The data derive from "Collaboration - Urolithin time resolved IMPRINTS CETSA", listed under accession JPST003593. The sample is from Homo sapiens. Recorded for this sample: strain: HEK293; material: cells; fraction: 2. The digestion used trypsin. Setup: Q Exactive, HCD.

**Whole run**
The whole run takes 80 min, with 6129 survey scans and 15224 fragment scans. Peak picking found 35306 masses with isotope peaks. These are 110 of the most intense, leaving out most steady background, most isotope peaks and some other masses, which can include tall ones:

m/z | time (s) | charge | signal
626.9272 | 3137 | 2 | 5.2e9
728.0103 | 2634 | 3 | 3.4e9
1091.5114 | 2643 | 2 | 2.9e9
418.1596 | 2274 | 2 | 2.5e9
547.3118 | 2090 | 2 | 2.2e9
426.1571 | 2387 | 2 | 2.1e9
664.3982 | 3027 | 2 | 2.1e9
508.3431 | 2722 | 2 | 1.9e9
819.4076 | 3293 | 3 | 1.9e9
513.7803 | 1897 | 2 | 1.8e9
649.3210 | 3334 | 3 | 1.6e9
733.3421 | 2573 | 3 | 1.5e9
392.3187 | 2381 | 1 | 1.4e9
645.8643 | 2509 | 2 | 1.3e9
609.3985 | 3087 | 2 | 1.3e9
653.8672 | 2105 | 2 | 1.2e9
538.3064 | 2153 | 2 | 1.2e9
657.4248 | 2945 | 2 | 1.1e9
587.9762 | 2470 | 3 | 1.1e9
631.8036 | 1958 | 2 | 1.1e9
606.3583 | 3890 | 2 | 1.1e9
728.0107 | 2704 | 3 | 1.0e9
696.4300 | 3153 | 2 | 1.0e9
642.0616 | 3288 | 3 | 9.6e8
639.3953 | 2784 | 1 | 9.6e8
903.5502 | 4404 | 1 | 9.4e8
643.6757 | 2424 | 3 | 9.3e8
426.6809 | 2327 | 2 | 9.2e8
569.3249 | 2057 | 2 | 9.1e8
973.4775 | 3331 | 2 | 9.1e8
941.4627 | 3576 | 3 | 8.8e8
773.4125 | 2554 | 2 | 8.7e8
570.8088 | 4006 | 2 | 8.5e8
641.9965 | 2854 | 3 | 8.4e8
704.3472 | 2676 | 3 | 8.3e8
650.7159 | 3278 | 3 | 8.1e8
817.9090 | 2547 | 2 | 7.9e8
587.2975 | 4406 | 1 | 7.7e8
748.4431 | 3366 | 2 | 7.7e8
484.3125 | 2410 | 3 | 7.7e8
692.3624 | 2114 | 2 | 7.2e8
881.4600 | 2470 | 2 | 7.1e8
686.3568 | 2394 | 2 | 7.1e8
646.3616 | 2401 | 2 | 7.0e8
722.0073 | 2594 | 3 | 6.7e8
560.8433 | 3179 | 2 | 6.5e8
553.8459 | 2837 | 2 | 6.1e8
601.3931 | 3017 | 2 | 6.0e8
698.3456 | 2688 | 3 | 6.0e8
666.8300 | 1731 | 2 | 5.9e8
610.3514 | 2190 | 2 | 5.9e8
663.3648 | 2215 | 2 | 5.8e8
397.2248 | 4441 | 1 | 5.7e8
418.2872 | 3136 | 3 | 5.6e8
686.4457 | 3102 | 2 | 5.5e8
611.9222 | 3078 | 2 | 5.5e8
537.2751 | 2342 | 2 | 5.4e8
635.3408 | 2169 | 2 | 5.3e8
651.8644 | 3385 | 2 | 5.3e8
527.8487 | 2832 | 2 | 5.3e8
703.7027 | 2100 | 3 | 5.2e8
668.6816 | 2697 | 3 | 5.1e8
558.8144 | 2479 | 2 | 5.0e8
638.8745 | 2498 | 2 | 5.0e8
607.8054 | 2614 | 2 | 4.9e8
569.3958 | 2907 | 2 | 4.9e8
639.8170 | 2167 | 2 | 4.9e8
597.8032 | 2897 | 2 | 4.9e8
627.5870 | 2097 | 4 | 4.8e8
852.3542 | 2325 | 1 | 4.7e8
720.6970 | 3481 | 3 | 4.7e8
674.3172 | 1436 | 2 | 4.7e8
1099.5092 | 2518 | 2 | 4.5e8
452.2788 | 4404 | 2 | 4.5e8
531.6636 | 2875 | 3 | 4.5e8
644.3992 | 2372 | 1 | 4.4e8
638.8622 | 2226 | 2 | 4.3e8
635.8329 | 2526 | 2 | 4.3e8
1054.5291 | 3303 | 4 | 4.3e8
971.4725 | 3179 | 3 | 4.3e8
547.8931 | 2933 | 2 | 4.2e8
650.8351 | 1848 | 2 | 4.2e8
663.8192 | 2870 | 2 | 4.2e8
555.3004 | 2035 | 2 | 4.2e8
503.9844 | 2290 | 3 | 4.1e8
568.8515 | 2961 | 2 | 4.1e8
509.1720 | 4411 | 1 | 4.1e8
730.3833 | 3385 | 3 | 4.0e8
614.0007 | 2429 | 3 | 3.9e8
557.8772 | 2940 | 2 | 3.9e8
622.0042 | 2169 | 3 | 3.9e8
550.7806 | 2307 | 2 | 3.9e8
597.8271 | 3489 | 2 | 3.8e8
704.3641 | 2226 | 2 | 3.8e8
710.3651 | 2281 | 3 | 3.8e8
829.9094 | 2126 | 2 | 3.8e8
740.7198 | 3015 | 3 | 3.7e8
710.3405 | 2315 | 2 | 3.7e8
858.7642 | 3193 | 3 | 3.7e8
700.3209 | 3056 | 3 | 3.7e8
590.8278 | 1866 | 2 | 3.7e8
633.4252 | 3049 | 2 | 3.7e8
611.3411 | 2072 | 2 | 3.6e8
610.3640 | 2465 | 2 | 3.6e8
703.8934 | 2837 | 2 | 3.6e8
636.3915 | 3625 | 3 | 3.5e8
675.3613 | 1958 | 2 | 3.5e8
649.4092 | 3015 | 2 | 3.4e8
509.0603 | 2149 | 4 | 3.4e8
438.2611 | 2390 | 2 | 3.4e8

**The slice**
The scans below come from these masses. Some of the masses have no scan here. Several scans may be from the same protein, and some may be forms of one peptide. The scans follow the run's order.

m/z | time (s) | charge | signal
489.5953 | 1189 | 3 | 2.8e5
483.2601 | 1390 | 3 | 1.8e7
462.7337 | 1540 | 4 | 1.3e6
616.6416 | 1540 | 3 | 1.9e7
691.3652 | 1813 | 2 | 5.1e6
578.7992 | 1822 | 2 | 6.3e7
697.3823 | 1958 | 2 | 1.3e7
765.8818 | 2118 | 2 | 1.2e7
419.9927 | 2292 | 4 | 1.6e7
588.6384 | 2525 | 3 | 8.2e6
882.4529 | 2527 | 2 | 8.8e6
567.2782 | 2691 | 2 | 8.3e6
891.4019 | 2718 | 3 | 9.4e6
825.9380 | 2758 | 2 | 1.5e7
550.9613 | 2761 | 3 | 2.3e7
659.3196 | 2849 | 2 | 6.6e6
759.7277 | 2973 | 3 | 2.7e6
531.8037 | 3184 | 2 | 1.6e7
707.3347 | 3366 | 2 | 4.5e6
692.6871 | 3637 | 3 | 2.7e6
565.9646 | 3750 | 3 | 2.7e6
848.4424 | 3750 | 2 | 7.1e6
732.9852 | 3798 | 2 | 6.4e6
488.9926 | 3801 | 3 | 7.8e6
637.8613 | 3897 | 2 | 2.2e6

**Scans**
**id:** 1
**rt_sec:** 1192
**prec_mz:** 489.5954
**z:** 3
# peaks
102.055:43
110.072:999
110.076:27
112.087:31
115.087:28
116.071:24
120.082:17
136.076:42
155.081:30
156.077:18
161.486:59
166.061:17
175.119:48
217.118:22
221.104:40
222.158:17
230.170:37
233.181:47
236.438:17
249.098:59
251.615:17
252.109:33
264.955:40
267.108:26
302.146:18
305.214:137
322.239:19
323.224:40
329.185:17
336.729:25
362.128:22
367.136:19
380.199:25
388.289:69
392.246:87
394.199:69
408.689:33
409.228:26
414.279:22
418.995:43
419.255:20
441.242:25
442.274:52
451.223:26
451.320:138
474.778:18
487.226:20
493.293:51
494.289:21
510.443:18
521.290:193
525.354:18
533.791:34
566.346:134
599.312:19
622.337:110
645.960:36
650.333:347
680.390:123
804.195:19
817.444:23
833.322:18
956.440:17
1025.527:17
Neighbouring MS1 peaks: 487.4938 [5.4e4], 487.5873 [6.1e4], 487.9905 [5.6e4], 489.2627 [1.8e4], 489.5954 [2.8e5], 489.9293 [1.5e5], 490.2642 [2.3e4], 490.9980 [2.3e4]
Assignments: y1 at 451.320, y2 at 566.346, y3 at 680.390, y4 at 817.444, y4^2 at 409.228, b1 at 392.246, b2 at 521.290, b3 at 650.333, b4^2 at 394.199, b5^2 at 451.223, a2 at 493.293, a3 at 622.337, internal EH-H2O at 249.098, internal HN at 252.109, internal EH at 267.108, internal HND at 367.136, Imm-E at 102.055, Imm-H at 110.072, tag ion at 305.214
Assignment: (+304.21)-SEEHNDK(+304.21) (99%)

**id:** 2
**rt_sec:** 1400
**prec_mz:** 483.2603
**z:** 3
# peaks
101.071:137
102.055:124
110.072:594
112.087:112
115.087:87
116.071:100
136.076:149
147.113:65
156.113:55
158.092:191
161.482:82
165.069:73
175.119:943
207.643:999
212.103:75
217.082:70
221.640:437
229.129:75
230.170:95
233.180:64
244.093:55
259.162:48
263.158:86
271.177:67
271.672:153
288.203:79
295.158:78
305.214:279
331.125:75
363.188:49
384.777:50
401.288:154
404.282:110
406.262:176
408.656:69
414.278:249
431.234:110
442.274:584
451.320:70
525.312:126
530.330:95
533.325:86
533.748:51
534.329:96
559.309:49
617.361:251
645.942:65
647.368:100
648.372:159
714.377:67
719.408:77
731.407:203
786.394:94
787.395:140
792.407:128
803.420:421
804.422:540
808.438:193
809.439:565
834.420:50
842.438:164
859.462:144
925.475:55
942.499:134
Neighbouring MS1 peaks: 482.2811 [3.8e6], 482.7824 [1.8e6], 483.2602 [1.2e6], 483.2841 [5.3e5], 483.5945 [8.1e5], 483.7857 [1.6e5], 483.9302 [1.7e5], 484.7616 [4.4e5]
Assignments: y1 at 175.119, y2 at 288.203, y3 at 401.288, y4 at 530.330, y5 at 617.361, y6 at 731.407, y7 at 859.462, b1 at 442.274, b1^2 at 221.640, b2^2 at 295.158, y1-NH3 at 158.092, y2-NH3 at 271.177, y6-NH3 at 714.377, y7-NH3 at 842.438, y8-CH4SO at 942.499, b2-CH4SO at 525.312, a1 at 414.278, internal NSE at 331.125, Imm-Q at 101.071, Imm-E at 102.055, Imm-H at 110.072, Imm-R-NH3 at 112.087, tag ion at 305.214
Assignment: (+304.21)-HM(+15.99)QNSEIIR (99%)

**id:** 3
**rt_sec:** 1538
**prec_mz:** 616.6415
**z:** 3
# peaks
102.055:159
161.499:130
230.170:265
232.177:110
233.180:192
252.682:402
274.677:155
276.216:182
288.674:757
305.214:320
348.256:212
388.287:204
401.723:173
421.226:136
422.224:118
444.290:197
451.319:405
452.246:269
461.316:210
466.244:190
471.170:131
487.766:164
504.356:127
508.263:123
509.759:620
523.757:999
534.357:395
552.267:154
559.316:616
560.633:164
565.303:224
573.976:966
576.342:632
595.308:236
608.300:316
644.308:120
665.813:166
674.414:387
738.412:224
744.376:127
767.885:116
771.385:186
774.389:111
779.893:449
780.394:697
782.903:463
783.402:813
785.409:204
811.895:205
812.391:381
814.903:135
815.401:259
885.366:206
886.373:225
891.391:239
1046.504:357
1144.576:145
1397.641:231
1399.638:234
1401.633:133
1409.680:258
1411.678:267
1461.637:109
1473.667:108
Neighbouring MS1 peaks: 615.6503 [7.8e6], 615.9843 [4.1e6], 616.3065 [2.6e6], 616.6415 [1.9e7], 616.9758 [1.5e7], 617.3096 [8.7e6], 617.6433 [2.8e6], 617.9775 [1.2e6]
Assignments: y1 at 451.319, b1 at 461.316, b2 at 576.342, b2^2 at 288.674, b4^2 at 401.723, b5^2 at 466.244, b6 at 1046.504, b6^2 at 523.757, b7^2 at 552.267, y2-CH4SO at 534.357, y4-CH4SO at 738.412, b2-NH3 at 559.316, b4-NH3 at 785.409, precursor-CH4SO^3 at 595.308, internal DPEE at 471.170, Imm-E at 102.055, tag ion at 305.214
Assignment: (+304.21)-RDPEEDGM(+15.99)M(+15.99)K(+304.21) (99%)

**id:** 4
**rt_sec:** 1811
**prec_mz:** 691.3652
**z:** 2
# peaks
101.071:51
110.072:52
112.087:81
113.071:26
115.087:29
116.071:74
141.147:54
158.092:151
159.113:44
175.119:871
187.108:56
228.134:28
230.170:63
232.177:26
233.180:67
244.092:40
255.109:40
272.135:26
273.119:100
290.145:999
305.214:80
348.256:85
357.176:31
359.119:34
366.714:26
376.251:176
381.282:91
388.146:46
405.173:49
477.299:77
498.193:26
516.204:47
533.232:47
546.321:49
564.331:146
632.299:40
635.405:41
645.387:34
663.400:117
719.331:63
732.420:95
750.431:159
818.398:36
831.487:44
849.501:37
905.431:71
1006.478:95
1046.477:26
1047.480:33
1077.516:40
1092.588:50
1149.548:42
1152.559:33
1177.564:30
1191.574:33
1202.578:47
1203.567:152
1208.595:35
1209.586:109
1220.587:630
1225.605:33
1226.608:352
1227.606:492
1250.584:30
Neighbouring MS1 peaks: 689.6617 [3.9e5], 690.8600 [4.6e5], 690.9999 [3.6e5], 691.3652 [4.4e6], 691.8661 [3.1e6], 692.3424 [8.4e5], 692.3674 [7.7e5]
Assignments: y1 at 175.119, y2 at 290.145, y3 at 405.173, y4 at 533.232, y5 at 632.299, y6 at 719.331, y7 at 818.398, y8 at 905.431, y9 at 1006.478, b1 at 376.251, b2 at 477.299, b3 at 564.331, b4 at 663.400, b5 at 750.431, b6 at 849.501, b8 at 1092.588, y1-NH3 at 158.092, y2-H2O at 272.135, y2-NH3 at 273.119, y3-NH3 at 388.146, y4-NH3 at 516.204, b3-H2O at 546.321, b4-H2O at 645.387, b5-H2O at 732.420, b6-H2O at 831.487, a1 at 348.256, a4 at 635.405, internal SV-CO at 159.113, internal SV at 187.108, internal VQ at 228.134, internal QD at 244.092, internal QDD at 359.119, Imm-Q at 101.071, Imm-R-NH3 at 112.087, tag ion at 305.214
Assignment: (+304.21)-ATSVSVQDDR (99%)

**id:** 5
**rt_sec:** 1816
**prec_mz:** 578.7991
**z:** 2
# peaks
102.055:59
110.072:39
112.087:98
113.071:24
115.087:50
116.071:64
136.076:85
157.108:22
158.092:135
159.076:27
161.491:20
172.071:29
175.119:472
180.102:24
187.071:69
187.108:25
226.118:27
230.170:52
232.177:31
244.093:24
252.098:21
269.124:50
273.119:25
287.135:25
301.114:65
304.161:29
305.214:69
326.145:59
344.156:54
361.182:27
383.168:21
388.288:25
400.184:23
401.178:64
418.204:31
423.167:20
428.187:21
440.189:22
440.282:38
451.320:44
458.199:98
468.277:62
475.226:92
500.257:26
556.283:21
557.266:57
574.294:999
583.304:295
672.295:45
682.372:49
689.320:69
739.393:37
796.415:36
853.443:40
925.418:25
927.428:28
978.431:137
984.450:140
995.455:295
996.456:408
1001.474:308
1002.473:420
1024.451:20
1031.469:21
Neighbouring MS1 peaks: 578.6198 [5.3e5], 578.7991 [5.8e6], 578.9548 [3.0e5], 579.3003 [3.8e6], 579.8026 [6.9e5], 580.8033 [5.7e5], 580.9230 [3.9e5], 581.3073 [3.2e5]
Assignments: y1 at 175.119, y2 at 304.161, y3 at 361.182, y4 at 418.204, y5 at 475.226, y6 at 574.294, y7 at 689.320, b1 at 468.277, b2 at 583.304, b3 at 682.372, b4 at 739.393, b5 at 796.415, b6 at 853.443, y1-H2O at 157.108, y1-NH3 at 158.092, y2-NH3 at 287.135, y3-NH3 at 344.156, y4-NH3 at 401.178, y5-NH3 at 458.199, y6-H2O at 556.283, y6-NH3 at 557.266, y7-NH3 at 672.295, a1 at 440.282, internal GE-CO at 159.076, internal GGG at 172.071, internal GE at 187.071, internal GGE at 244.093, internal GGGE at 301.114, Imm-E at 102.055, Imm-R-NH3 at 112.087, Imm-Y at 136.076, tag ion at 305.214
Assignment: (+304.21)-YDVGGGER (99%)

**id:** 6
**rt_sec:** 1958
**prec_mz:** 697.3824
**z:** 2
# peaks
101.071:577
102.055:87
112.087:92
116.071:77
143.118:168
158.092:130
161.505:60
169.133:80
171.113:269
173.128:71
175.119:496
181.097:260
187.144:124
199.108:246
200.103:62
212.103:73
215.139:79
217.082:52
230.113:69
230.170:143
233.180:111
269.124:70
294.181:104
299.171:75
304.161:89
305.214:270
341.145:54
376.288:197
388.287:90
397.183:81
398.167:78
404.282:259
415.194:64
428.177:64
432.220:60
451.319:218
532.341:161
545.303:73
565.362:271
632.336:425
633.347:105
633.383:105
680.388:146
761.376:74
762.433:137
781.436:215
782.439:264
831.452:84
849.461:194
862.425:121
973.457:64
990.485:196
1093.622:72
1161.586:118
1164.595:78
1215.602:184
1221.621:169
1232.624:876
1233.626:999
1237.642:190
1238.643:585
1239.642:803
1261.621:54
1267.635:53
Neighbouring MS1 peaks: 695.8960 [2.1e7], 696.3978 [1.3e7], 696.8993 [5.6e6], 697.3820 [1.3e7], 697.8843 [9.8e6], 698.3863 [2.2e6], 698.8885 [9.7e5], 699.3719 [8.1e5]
Assignments: y1 at 175.119, y2 at 304.161, y3 at 432.220, y4 at 545.303, y5 at 632.336, y6 at 761.376, y7 at 862.425, y8 at 990.485, b1 at 404.282, b2 at 532.341, b3 at 633.383, b4 at 762.433, b5 at 849.461, y1-NH3 at 158.092, y3-NH3 at 415.194, y8-NH3 at 973.457, b5-H2O at 831.452, a1 at 376.288, Imm-Q at 101.071, Imm-E at 102.055, Imm-R-NH3 at 112.087, tag ion at 305.214
Assignment: (+304.21)-VQTESLQER (99%)

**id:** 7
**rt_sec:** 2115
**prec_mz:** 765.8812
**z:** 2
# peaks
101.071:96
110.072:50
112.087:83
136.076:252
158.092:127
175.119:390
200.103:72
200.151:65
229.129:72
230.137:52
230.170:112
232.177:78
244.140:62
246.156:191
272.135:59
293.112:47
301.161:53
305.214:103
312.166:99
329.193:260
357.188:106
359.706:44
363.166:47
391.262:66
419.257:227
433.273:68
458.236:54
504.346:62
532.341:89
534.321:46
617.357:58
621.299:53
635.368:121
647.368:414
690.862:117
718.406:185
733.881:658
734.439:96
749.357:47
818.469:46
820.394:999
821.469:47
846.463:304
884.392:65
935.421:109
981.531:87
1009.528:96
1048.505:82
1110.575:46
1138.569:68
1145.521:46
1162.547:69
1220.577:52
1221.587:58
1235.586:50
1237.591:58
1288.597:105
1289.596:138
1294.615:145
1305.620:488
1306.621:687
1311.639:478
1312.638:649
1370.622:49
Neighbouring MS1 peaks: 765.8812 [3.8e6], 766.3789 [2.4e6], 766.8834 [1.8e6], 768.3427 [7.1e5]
Assignments: y1 at 175.119, y2 at 246.156, y7 at 884.392, b1 at 419.257, b2 at 532.341, b3 at 647.368, b4 at 718.406, b5 at 846.463, b6 at 1009.528, b7 at 1138.569, y1-NH3 at 158.092, y2-NH3 at 229.129, y3-CH4SO at 329.193, y4-CH4SO at 458.236, y5-CH4SO at 621.299, y6-CH4SO at 749.357, y7-CH4SO at 820.394, y8-CH4SO at 935.421, y9-CH4SO at 1048.505, a1 at 391.262, a2 at 504.346, a5 at 818.469, a6 at 981.531, a7 at 1110.575, precursor-CH4SO^2 at 733.881, internal AQY at 363.166, Imm-Q at 101.071, Imm-R-NH3 at 112.087, Imm-Y at 136.076, tag ion at 305.214
Assignment: (+304.21)-NLDAQYEM(+15.99)AR (99%)

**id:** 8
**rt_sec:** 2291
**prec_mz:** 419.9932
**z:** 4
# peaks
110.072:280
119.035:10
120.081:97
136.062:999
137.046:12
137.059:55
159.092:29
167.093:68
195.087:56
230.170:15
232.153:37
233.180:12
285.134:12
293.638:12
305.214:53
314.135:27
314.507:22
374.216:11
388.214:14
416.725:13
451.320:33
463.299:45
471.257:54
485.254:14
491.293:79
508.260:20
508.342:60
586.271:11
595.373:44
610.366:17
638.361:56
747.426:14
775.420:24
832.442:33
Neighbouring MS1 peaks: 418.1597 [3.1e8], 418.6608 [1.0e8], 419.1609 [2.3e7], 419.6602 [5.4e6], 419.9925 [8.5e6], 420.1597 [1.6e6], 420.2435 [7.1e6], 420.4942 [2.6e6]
Assignments: y1 at 451.320, y2 at 508.342, y3 at 595.373, b1 at 491.293, b2 at 638.361, b3 at 775.420, b3^2 at 388.214, b4 at 832.442, b4^2 at 416.725, b5^2 at 485.254, a1 at 463.299, a2 at 610.366, a3 at 747.426, Imm-H at 110.072, Imm-F at 120.081, Imm-W at 159.092, tag ion at 305.214
Assignment: (+304.21)-WFHGHLSGK(+304.21) (99%)

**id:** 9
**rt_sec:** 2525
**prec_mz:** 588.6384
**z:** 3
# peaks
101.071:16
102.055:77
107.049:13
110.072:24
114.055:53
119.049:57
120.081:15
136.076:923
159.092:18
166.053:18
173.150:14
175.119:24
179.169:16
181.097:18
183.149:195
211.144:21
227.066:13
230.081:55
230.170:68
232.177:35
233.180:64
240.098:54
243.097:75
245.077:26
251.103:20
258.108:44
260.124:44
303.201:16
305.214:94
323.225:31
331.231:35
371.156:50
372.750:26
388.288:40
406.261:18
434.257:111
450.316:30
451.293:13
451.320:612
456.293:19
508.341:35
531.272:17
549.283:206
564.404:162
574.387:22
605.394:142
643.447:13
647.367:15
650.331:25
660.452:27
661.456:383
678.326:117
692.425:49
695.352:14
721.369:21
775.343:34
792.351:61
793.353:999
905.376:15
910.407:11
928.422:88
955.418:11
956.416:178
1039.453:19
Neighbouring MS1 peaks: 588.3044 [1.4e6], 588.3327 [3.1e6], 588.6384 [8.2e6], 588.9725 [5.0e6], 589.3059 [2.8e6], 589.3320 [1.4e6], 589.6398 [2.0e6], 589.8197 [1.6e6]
Assignments: y1 at 451.320, y2 at 564.404, y3 at 661.456, y3^2 at 331.231, b1 at 434.257, b2 at 549.283, b3 at 678.326, b4 at 793.353, b5 at 956.416, y3-H2O at 643.447, b2-H2O at 531.272, b4-H2O at 775.343, b6-CH4SO at 1039.453, a1 at 406.261, a3 at 650.331, a5 at 928.422, internal PI-CO at 183.149, internal PI at 211.144, internal DE-H2O at 227.066, internal DE at 245.077, Imm-E at 102.055, Imm-Y at 136.076, tag ion at 305.214
Assignment: (+304.21)-EDEDYM(+15.99)PIK(+304.21) (99%)

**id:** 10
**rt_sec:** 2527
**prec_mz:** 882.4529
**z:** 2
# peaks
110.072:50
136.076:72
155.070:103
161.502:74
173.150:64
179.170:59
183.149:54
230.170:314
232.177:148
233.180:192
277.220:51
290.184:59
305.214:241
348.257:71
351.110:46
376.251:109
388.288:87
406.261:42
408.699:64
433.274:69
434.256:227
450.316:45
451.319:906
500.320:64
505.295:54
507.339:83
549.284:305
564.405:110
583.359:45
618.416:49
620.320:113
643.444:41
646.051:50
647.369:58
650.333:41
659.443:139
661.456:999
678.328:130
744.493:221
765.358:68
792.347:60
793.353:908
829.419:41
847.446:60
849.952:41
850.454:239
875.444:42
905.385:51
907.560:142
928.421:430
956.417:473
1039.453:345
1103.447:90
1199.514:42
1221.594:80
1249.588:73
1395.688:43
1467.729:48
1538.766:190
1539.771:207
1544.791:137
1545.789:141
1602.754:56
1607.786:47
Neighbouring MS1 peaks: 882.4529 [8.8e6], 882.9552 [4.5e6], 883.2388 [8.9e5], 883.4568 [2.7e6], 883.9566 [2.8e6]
The same neutral mass as scan 9, in a different charge state and at about the same time. Shared peaks include scan 9's b1, b2, b3, b4, b5, y1, y2 and y3.
Assignments: y1 at 451.319, y2 at 564.405, y3 at 661.456, b1 at 434.256, b2 at 549.284, b3 at 678.328, b4 at 793.353, b5 at 956.417, b6 at 1103.447, y3-H2O at 643.444, y4-CH4SO at 744.493, y5-CH4SO at 907.560, b6-CH4SO at 1039.453, b8-CH4SO at 1249.588, a1 at 406.261, a3 at 650.333, a4 at 765.358, a5 at 928.421, precursor-CH4SO^2 at 850.454, Imm-Y at 136.076, tag ion at 305.214
Assignment: (+304.21)-EDEDYM(+15.99)PIK(+304.21) (99%)

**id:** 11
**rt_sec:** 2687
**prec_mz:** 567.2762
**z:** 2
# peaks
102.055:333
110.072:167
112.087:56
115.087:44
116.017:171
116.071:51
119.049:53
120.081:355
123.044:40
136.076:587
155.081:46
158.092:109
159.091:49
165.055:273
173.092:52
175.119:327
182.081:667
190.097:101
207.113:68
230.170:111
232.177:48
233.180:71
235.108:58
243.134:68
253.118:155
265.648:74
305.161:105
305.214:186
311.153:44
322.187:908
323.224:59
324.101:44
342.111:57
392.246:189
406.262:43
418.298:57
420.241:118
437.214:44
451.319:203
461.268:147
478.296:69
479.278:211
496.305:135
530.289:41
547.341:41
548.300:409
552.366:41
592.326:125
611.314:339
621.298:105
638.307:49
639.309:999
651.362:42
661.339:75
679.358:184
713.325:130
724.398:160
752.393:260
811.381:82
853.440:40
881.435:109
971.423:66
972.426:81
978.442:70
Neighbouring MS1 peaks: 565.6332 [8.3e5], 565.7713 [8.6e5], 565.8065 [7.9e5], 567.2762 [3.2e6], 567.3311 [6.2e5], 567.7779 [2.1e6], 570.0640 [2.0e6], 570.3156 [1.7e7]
Assignments: y1 at 182.081, y2 at 342.111, b1 at 406.262, b3 at 592.326, b4 at 679.358, y2-H2O at 324.101, a4 at 651.362, Imm-E at 102.055, Imm-Y at 136.076, tag ion at 305.214
Assignment: (+304.21)-TGESLC(+57.02)Y (70%) or something else (30%)

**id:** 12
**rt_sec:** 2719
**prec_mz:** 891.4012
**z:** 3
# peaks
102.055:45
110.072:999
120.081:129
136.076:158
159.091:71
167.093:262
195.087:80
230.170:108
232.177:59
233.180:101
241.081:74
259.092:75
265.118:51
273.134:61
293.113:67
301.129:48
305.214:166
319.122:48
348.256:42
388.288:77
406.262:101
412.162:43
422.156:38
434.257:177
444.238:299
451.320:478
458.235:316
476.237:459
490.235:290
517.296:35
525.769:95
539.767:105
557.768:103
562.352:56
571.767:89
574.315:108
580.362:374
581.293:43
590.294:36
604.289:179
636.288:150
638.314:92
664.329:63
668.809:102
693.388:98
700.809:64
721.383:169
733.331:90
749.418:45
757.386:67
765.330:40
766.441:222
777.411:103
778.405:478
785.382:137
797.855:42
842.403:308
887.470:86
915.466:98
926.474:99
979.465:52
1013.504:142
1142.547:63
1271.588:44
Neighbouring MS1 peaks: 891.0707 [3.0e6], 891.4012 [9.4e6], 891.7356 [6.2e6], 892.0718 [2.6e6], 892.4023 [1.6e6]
Assignments: y1 at 451.320, y2 at 580.362, y3 at 766.441, y4 at 926.474, y5 at 1013.504, b1 at 434.257, b2 at 581.293, b3 at 638.314, b4 at 785.382, b5 at 842.403, b6 at 979.465, b6^2 at 490.235, b7^2 at 571.767, b8^2 at 636.288, b9^2 at 700.809, b10^2 at 765.330, y2-H2O at 562.352, y3-NH3 at 749.418, b2-CH4SO at 517.296, b3-CH4SO at 574.315, b4-CH4SO at 721.383, b5-CH4SO at 778.405, b6-CH4SO at 915.466, a1 at 406.262, a4 at 757.386, internal GH-CO at 167.093, internal GH at 195.087, internal EE-H2O at 241.081, internal EE at 259.092, internal YE-CO at 265.118, internal HY-CO at 273.134, internal YE at 293.113, internal HY at 301.129, internal YEE at 422.156, Imm-E at 102.055, Imm-H at 110.072, Imm-F at 120.081, Imm-Y at 136.076, Imm-W at 159.091, tag ion at 305.214
Assignment: (+304.21)-EM(+15.99)GFGHYEEEESC(+57.02)WEK(+304.21) at M+1 (99%)

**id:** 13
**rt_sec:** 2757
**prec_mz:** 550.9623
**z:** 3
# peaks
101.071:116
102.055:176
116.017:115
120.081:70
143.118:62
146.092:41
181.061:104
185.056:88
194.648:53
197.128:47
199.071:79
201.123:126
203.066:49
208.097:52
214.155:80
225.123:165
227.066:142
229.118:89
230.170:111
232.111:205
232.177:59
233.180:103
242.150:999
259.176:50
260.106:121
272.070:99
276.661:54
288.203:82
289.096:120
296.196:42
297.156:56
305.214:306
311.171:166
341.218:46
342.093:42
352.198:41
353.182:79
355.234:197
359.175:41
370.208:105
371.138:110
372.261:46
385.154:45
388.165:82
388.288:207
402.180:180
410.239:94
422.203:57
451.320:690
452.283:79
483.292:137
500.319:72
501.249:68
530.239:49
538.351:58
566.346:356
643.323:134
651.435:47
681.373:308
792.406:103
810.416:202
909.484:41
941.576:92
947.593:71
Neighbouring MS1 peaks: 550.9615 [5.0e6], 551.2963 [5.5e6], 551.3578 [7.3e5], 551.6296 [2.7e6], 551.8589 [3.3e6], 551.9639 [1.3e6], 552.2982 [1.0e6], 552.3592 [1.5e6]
Assignments: y1 at 451.320, y2 at 566.346, y3 at 681.373, y4 at 810.416, y5 at 909.484, b2 at 242.150, b3 at 355.234, b4 at 483.292, b5 at 643.323, y4-H2O at 792.406, b2-NH3 at 225.123, a2 at 214.155, internal VE-CO at 201.123, internal VE at 229.118, internal C(+57.02)V-CO at 232.111, internal C(+57.02)V at 260.106, internal QC(+57.02) at 289.096, internal C(+57.02)VV at 359.175, internal QIQ at 370.208, internal QC(+57.02)V at 388.165, internal IQC(+57.02) at 402.180, internal IQC(+57.02)V at 501.249, internal QIQC(+57.02) at 530.239, Imm-Q at 101.071, Imm-E at 102.055, tag ion at 305.214
Assignment: LQIQC(+57.02)VVEDDK(+304.21) (99%)

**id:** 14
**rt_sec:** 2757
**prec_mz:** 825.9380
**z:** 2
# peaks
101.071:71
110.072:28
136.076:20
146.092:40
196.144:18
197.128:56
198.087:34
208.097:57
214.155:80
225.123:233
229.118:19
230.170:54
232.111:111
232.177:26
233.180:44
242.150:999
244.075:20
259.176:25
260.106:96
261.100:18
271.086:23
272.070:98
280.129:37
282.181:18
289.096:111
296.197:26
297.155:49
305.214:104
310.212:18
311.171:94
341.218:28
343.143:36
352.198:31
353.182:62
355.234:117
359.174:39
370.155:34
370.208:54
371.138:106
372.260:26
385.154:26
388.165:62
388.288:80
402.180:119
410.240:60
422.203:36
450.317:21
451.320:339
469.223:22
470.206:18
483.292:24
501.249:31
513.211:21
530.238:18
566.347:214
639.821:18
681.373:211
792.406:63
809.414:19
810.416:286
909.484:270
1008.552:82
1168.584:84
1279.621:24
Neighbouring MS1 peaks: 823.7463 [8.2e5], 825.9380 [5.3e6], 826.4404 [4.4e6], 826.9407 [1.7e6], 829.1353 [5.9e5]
The same neutral mass as scan 13, at another charge and at about the same time. Shared peaks include scan 13's b2, b3, b4, y1, y2, y3, y4 and y5.
Assignments: y1 at 451.320, y2 at 566.347, y3 at 681.373, y4 at 810.416, y5 at 909.484, y6 at 1008.552, y7 at 1168.584, b2 at 242.150, b3 at 355.234, b4 at 483.292, y4-H2O at 792.406, y8-NH3 at 1279.621, y8-H2O^2 at 639.821, b2-NH3 at 225.123, a2 at 214.155, internal VE at 229.118, internal C(+57.02)V-CO at 232.111, internal C(+57.02)V at 260.106, internal QC(+57.02)-CO at 261.100, internal QC(+57.02) at 289.096, internal C(+57.02)VV at 359.174, internal QIQ at 370.208, internal QC(+57.02)V at 388.165, internal IQC(+57.02) at 402.180, internal IQC(+57.02)V at 501.249, internal QIQC(+57.02) at 530.238, Imm-Q at 101.071, tag ion at 305.214
Assignment: LQIQC(+57.02)VVEDDK(+304.21) (99%)

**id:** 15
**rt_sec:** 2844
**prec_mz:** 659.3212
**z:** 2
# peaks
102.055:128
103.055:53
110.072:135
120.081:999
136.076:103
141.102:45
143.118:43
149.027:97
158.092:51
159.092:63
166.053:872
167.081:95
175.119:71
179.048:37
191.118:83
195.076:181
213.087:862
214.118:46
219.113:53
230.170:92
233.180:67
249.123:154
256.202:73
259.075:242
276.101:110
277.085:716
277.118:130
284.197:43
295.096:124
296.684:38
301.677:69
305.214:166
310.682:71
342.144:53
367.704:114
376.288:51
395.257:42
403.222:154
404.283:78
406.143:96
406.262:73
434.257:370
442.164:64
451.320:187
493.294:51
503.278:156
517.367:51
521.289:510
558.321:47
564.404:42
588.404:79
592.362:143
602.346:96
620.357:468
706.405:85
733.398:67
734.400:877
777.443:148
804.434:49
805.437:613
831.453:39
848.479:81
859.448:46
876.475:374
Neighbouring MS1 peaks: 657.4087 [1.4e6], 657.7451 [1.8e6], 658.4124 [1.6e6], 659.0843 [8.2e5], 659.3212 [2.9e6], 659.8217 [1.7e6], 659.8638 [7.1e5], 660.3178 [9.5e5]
Assignments: y1 at 166.053, y2 at 295.096, y3 at 442.164, b1 at 434.257, b2 at 521.289, b3 at 620.357, b4 at 734.400, b5 at 805.437, b6 at 876.475, y2-H2O at 277.085, b2-H2O at 503.278, b3-H2O at 602.346, b6-NH3 at 859.448, a1 at 406.262, a2 at 493.294, a3 at 592.362, a4 at 706.405, a5 at 777.443, a6 at 848.479, internal AF-CO at 191.118, internal VN at 214.118, internal AF at 219.113, internal FE-CO at 249.123, internal FE at 277.118, Imm-E at 102.055, Imm-F at 120.081, tag ion at 305.214
Assignment: (+304.21)-ESVNAAFEM(+15.99) (99%)

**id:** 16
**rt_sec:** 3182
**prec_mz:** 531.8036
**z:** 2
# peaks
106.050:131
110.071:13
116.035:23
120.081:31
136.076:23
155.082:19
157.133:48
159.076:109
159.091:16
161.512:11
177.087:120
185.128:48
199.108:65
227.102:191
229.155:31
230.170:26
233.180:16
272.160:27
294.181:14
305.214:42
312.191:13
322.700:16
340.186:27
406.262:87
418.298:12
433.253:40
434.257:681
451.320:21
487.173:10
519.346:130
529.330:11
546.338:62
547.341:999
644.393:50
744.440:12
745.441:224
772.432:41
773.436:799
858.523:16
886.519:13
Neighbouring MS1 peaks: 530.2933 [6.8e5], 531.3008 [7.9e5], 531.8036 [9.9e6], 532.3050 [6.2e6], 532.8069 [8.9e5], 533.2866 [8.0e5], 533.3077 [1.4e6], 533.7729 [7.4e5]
Assignments: y1 at 106.050, y2 at 177.087, b1 at 434.257, b2 at 547.341, b3 at 644.393, b4 at 773.436, b5 at 886.519, y2-H2O at 159.076, y3-H2O at 272.160, b2-H2O at 529.330, a1 at 406.262, a2 at 519.346, a4 at 745.441, a5 at 858.523, internal IA-CO at 157.133, internal IA at 185.128, internal PE-CO at 199.108, internal PE at 227.102, internal IPE at 340.186, tag ion at 305.214
Assignment: (+304.21)-EIPEIAS (95%)

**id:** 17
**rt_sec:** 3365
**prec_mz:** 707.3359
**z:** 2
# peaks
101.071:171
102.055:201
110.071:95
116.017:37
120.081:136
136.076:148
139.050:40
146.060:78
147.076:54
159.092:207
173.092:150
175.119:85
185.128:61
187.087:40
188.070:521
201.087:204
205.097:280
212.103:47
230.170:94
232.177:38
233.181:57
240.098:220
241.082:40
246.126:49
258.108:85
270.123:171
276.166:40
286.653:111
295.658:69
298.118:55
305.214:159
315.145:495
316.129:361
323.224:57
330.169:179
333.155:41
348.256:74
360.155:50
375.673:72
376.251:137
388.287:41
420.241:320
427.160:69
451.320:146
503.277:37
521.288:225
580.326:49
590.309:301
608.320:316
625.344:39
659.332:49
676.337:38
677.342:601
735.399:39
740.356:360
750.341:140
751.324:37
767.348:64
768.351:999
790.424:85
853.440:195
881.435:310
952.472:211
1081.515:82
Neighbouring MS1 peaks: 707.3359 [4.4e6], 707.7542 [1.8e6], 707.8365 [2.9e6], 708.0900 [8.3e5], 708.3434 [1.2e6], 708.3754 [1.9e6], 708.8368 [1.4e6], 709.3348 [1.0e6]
Assignments: y1 at 205.097, y2 at 333.155, b1 at 420.241, b2 at 521.288, b3 at 608.320, b4 at 768.351, b5 at 881.435, b6 at 952.472, b7 at 1081.515, y1-H2O at 187.087, y2-H2O at 315.145, y2-NH3 at 316.129, b2-H2O at 503.277, b3-H2O at 590.309, b4-H2O at 750.341, a3 at 580.326, a4 at 740.356, a5 at 853.440, Imm-Q at 101.071, Imm-E at 102.055, Imm-W at 159.092, tag ion at 305.214
Assignment: (+304.21)-DTSC(+57.02)LAEQW (99%)

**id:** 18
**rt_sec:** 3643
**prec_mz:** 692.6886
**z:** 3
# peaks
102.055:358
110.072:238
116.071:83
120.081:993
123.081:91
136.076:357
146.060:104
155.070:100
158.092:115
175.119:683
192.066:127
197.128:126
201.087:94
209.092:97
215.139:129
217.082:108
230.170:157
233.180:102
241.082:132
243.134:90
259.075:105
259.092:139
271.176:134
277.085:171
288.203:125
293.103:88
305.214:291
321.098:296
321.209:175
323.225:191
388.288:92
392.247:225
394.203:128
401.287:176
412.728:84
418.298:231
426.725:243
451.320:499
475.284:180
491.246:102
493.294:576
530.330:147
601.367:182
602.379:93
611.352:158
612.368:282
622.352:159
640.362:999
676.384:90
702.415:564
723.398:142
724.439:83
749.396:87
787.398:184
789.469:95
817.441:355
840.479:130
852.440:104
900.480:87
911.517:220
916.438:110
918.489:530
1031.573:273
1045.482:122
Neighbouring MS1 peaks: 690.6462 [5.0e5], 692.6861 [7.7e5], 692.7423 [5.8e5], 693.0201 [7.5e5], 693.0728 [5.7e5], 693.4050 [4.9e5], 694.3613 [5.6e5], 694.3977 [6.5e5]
Assignments: y1 at 175.119, y2 at 288.203, y3 at 401.287, y4 at 530.330, y5 at 601.367, y6 at 702.415, y7 at 817.441, y8 at 918.489, y9 at 1031.573, b1 at 392.247, b2 at 493.294, b3 at 640.362, b4 at 787.398, b5 at 916.438, b6 at 1045.482, y1-NH3 at 158.092, y2-NH3 at 271.176, y8-H2O at 900.480, b2-H2O at 475.284, b3-H2O at 622.352, b4-CH4SO at 723.398, b5-CH4SO at 852.440, a3 at 612.368, internal LT-H2O at 197.128, internal AE at 201.087, internal LT at 215.139, internal TD at 217.082, internal EE-H2O at 241.082, internal EL at 243.134, internal M(+15.99)E-H2O at 259.075, internal EE at 259.092, internal M(+15.99)E at 277.085, Imm-E at 102.055, Imm-F at 120.081, tag ion at 305.214
Assignment: (+304.21)-STFM(+15.99)EELTDTAEIIR (99%)

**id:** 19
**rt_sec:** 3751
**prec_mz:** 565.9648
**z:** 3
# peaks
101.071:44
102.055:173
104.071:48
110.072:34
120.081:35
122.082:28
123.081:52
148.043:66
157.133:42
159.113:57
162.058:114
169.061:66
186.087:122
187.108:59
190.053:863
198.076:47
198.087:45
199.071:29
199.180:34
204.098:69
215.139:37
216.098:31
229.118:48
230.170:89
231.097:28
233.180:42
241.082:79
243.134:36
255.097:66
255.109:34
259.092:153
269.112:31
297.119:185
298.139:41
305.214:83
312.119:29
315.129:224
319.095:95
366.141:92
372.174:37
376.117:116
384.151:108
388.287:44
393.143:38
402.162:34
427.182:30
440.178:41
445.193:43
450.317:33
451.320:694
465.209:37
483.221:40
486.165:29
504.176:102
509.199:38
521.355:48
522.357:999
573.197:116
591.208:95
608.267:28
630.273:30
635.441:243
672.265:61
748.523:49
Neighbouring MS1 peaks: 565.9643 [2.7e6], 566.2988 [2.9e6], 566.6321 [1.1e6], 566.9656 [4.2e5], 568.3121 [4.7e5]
Assignments: y1 at 451.320, y2 at 522.357, y3 at 635.441, y4 at 748.523, b1 at 190.053, b2 at 319.095, b3 at 376.117, b4 at 504.176, b5 at 591.208, b2-CH4SO at 255.097, b3-CH4SO at 312.119, b4-CH4SO at 440.178, b4-H2O at 486.165, b5-H2O at 573.197, b6-H2O at 672.265, a1 at 162.058, internal SV-CO at 159.113, internal GQ at 186.087, internal SV at 187.108, internal QS-H2O at 198.087, internal EL-CO at 215.139, internal QS at 216.098, internal VE at 229.118, internal EE-CO at 231.097, internal EE-H2O at 241.082, internal EL at 243.134, internal EE at 259.092, internal EGQ-H2O at 297.119, internal EGQ at 315.129, internal EEL at 372.174, internal EGQS at 402.162, internal SVEE at 445.193, Imm-Q at 101.071, Imm-E at 102.055, tag ion at 305.214
Assignment: (+42.01)-M(+15.99)EGQSVEELLAK(+304.21) (99%)

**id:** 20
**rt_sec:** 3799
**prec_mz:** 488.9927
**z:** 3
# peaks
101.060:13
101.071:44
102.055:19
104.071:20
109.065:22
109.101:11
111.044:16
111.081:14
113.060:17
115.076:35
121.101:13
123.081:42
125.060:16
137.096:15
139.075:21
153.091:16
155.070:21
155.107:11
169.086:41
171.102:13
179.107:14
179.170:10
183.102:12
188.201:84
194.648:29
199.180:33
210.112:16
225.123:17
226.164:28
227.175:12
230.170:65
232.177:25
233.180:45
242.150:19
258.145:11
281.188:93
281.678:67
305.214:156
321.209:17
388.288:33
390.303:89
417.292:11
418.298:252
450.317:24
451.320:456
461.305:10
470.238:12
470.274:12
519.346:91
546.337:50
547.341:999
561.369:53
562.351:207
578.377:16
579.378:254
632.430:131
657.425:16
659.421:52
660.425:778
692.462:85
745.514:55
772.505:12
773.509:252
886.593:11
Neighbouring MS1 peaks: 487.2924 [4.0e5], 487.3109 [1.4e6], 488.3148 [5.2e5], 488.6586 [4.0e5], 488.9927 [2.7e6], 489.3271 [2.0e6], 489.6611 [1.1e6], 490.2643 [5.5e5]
Assignments: y1 at 451.320, y1^2 at 226.164, y2 at 579.378, y3 at 692.462, b1 at 418.298, b2 at 547.341, b3 at 660.425, b4 at 773.509, b5 at 886.593, y2-H2O at 561.369, y2-NH3 at 562.351, y2-NH3^2 at 281.678, a1 at 390.303, a2 at 519.346, a3 at 632.430, a4 at 745.514, internal LL-CO at 199.180, internal LL at 227.175, internal LQ at 242.150, Imm-Q at 101.071, Imm-E at 102.055, tag ion at 305.214
Assignment: (+304.21)-LELLLQK(+304.21) (85%) or (+304.21)-LELILQK(+304.21) (5%) or (+304.21)-LEILLQK(+304.21) (5%)
I/L variants: identical fragment masses.

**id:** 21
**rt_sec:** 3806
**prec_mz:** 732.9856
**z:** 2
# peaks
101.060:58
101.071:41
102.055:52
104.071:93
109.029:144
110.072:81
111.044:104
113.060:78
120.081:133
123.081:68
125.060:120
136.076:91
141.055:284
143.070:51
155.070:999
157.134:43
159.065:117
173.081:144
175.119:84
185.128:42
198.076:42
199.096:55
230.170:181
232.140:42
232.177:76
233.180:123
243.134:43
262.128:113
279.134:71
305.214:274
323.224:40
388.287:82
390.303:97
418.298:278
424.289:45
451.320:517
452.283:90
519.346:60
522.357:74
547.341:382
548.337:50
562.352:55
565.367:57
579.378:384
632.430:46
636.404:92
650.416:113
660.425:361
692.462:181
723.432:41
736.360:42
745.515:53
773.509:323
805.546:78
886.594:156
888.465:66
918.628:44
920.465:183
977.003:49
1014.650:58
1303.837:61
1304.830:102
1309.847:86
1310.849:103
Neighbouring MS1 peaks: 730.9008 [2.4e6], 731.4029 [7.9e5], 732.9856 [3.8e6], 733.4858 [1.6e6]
The same neutral mass as scan 20, in a different charge state and at about the same time. Shared peaks include scan 20's b1, b2, b3, b4, b5, y1, y2 and y3.
Assignments: y1 at 451.320, y2 at 579.378, y3 at 692.462, y4 at 805.546, y5 at 918.628, b1 at 418.298, b2 at 547.341, b3 at 660.425, b4 at 773.509, b5 at 886.594, b6 at 1014.650, y2-NH3 at 562.352, a1 at 390.303, a2 at 519.346, a3 at 632.430, a4 at 745.515, Imm-Q at 101.071, Imm-E at 102.055, tag ion at 305.214
Assignment: (+304.21)-LELLLQK(+304.21) (85%) or (+304.21)-LELILQK(+304.21) (5%) or (+304.21)-LEILLQK(+304.21) (5%)
I/L variants: identical fragment masses.

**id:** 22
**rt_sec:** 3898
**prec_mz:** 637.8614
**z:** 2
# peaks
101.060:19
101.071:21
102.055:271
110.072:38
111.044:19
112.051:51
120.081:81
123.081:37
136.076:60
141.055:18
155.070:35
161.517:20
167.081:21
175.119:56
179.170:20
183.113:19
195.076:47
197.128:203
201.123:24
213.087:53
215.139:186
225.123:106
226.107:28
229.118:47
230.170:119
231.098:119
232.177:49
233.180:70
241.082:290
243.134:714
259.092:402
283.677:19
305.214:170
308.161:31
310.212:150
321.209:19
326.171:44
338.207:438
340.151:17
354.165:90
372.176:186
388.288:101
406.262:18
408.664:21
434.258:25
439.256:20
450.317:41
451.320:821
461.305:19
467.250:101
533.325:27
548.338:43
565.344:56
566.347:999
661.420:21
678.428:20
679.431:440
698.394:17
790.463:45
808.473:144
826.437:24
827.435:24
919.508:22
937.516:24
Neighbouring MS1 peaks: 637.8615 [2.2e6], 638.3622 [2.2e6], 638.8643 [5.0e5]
Assignments: none
Assignment: unidentified

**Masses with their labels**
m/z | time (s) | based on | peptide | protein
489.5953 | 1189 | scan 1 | (+304.21)-SEEHNDK(+304.21) | RSRC2
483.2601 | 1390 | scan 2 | (+304.21)-HM(+15.99)QNSEIIR | STAG2
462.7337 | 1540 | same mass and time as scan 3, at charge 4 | (+304.21)-RDPEEDGM(+15.99)M(+15.99)K(+304.21) | STAG2
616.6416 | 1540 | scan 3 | (+304.21)-RDPEEDGM(+15.99)M(+15.99)K(+304.21) | STAG2
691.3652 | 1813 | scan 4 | (+304.21)-ATSVSVQDDR | MSH3
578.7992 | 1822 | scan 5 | (+304.21)-YDVGGGER | PTPN11
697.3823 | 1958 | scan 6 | (+304.21)-VQTESLQER | MSH3
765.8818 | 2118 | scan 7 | (+304.21)-NLDAQYEM(+15.99)AR | RSRC2
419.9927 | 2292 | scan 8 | (+304.21)-WFHGHLSGK(+304.21) | PTPN11
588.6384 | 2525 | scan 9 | (+304.21)-EDEDYM(+15.99)PIK(+304.21) | PPIL4
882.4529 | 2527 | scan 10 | (+304.21)-EDEDYM(+15.99)PIK(+304.21) | PPIL4
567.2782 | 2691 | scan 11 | (+304.21)-TGESLC(+57.02)Y (uncertain) | PPIL4, if the peptide is right
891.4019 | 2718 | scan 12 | (+304.21)-EM(+15.99)GFGHYEEEESC(+57.02)WEK(+304.21) at M+1 | PPIL4
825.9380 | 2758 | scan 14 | LQIQC(+57.02)VVEDDK(+304.21) | EEF1D (or a close relative)
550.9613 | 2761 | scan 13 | LQIQC(+57.02)VVEDDK(+304.21) | EEF1D (or a close relative)
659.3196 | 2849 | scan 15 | (+304.21)-ESVNAAFEM(+15.99) | ECHS1
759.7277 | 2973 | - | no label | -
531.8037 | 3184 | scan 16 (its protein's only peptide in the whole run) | (+304.21)-EIPEIAS | FAIM (rests on one peptide)
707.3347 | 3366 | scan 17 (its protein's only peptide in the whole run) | (+304.21)-DTSC(+57.02)LAEQW | CNPY3 (rests on one peptide)
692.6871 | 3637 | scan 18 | (+304.21)-STFM(+15.99)EELTDTAEIIR | MSH3
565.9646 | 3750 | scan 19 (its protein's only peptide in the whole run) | (+42.01)-M(+15.99)EGQSVEELLAK(+304.21) | RRS1 (rests on one peptide)
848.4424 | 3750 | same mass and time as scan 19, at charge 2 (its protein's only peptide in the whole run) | (+42.01)-M(+15.99)EGQSVEELLAK(+304.21) | RRS1 (rests on one peptide)
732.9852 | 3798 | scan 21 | (+304.21)-LELLLQK(+304.21) | STAG2 (or a close relative)
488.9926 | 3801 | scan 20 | (+304.21)-LELLLQK(+304.21) | STAG2 (or a close relative)
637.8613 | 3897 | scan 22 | no label | -

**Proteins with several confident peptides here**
- Scans 1 and 7: 2 peptides of Arginine/serine-rich coiled-coil protein 2 (RSRC2, Q7L4I2). These scans cover residues 85-91 and 402-411 of its 434 residues.
- Scans 2, 3, 20 and 21: 3 peptides of Cohesin subunit SA-2 (STAG2, Q8N3U4). These scans cover residues 138-146, 264-270 and 440-449 of its 1231 residues. 1 of the peptides could also come from a close relative.
- Scans 4, 6 and 18: 3 peptides of DNA mismatch repair protein Msh3 (MSH3, P20585). These scans cover residues 151-159, 443-452 and 950-964 of its 1137 residues.
- Scans 5 and 8: 2 peptides of Tyrosine-protein phosphatase non-receptor type 11 (PTPN11, Q06124). These scans cover residues 112-120 and 179-186 of its 593 residues.
- Scans 9, 10 and 12: 2 peptides of Peptidyl-prolyl cis-trans isomerase-like 4 (PPIL4, Q8WUA2). These scans cover residues 397-405 and 414-429 of its 492 residues. Scan 11 may belong here too.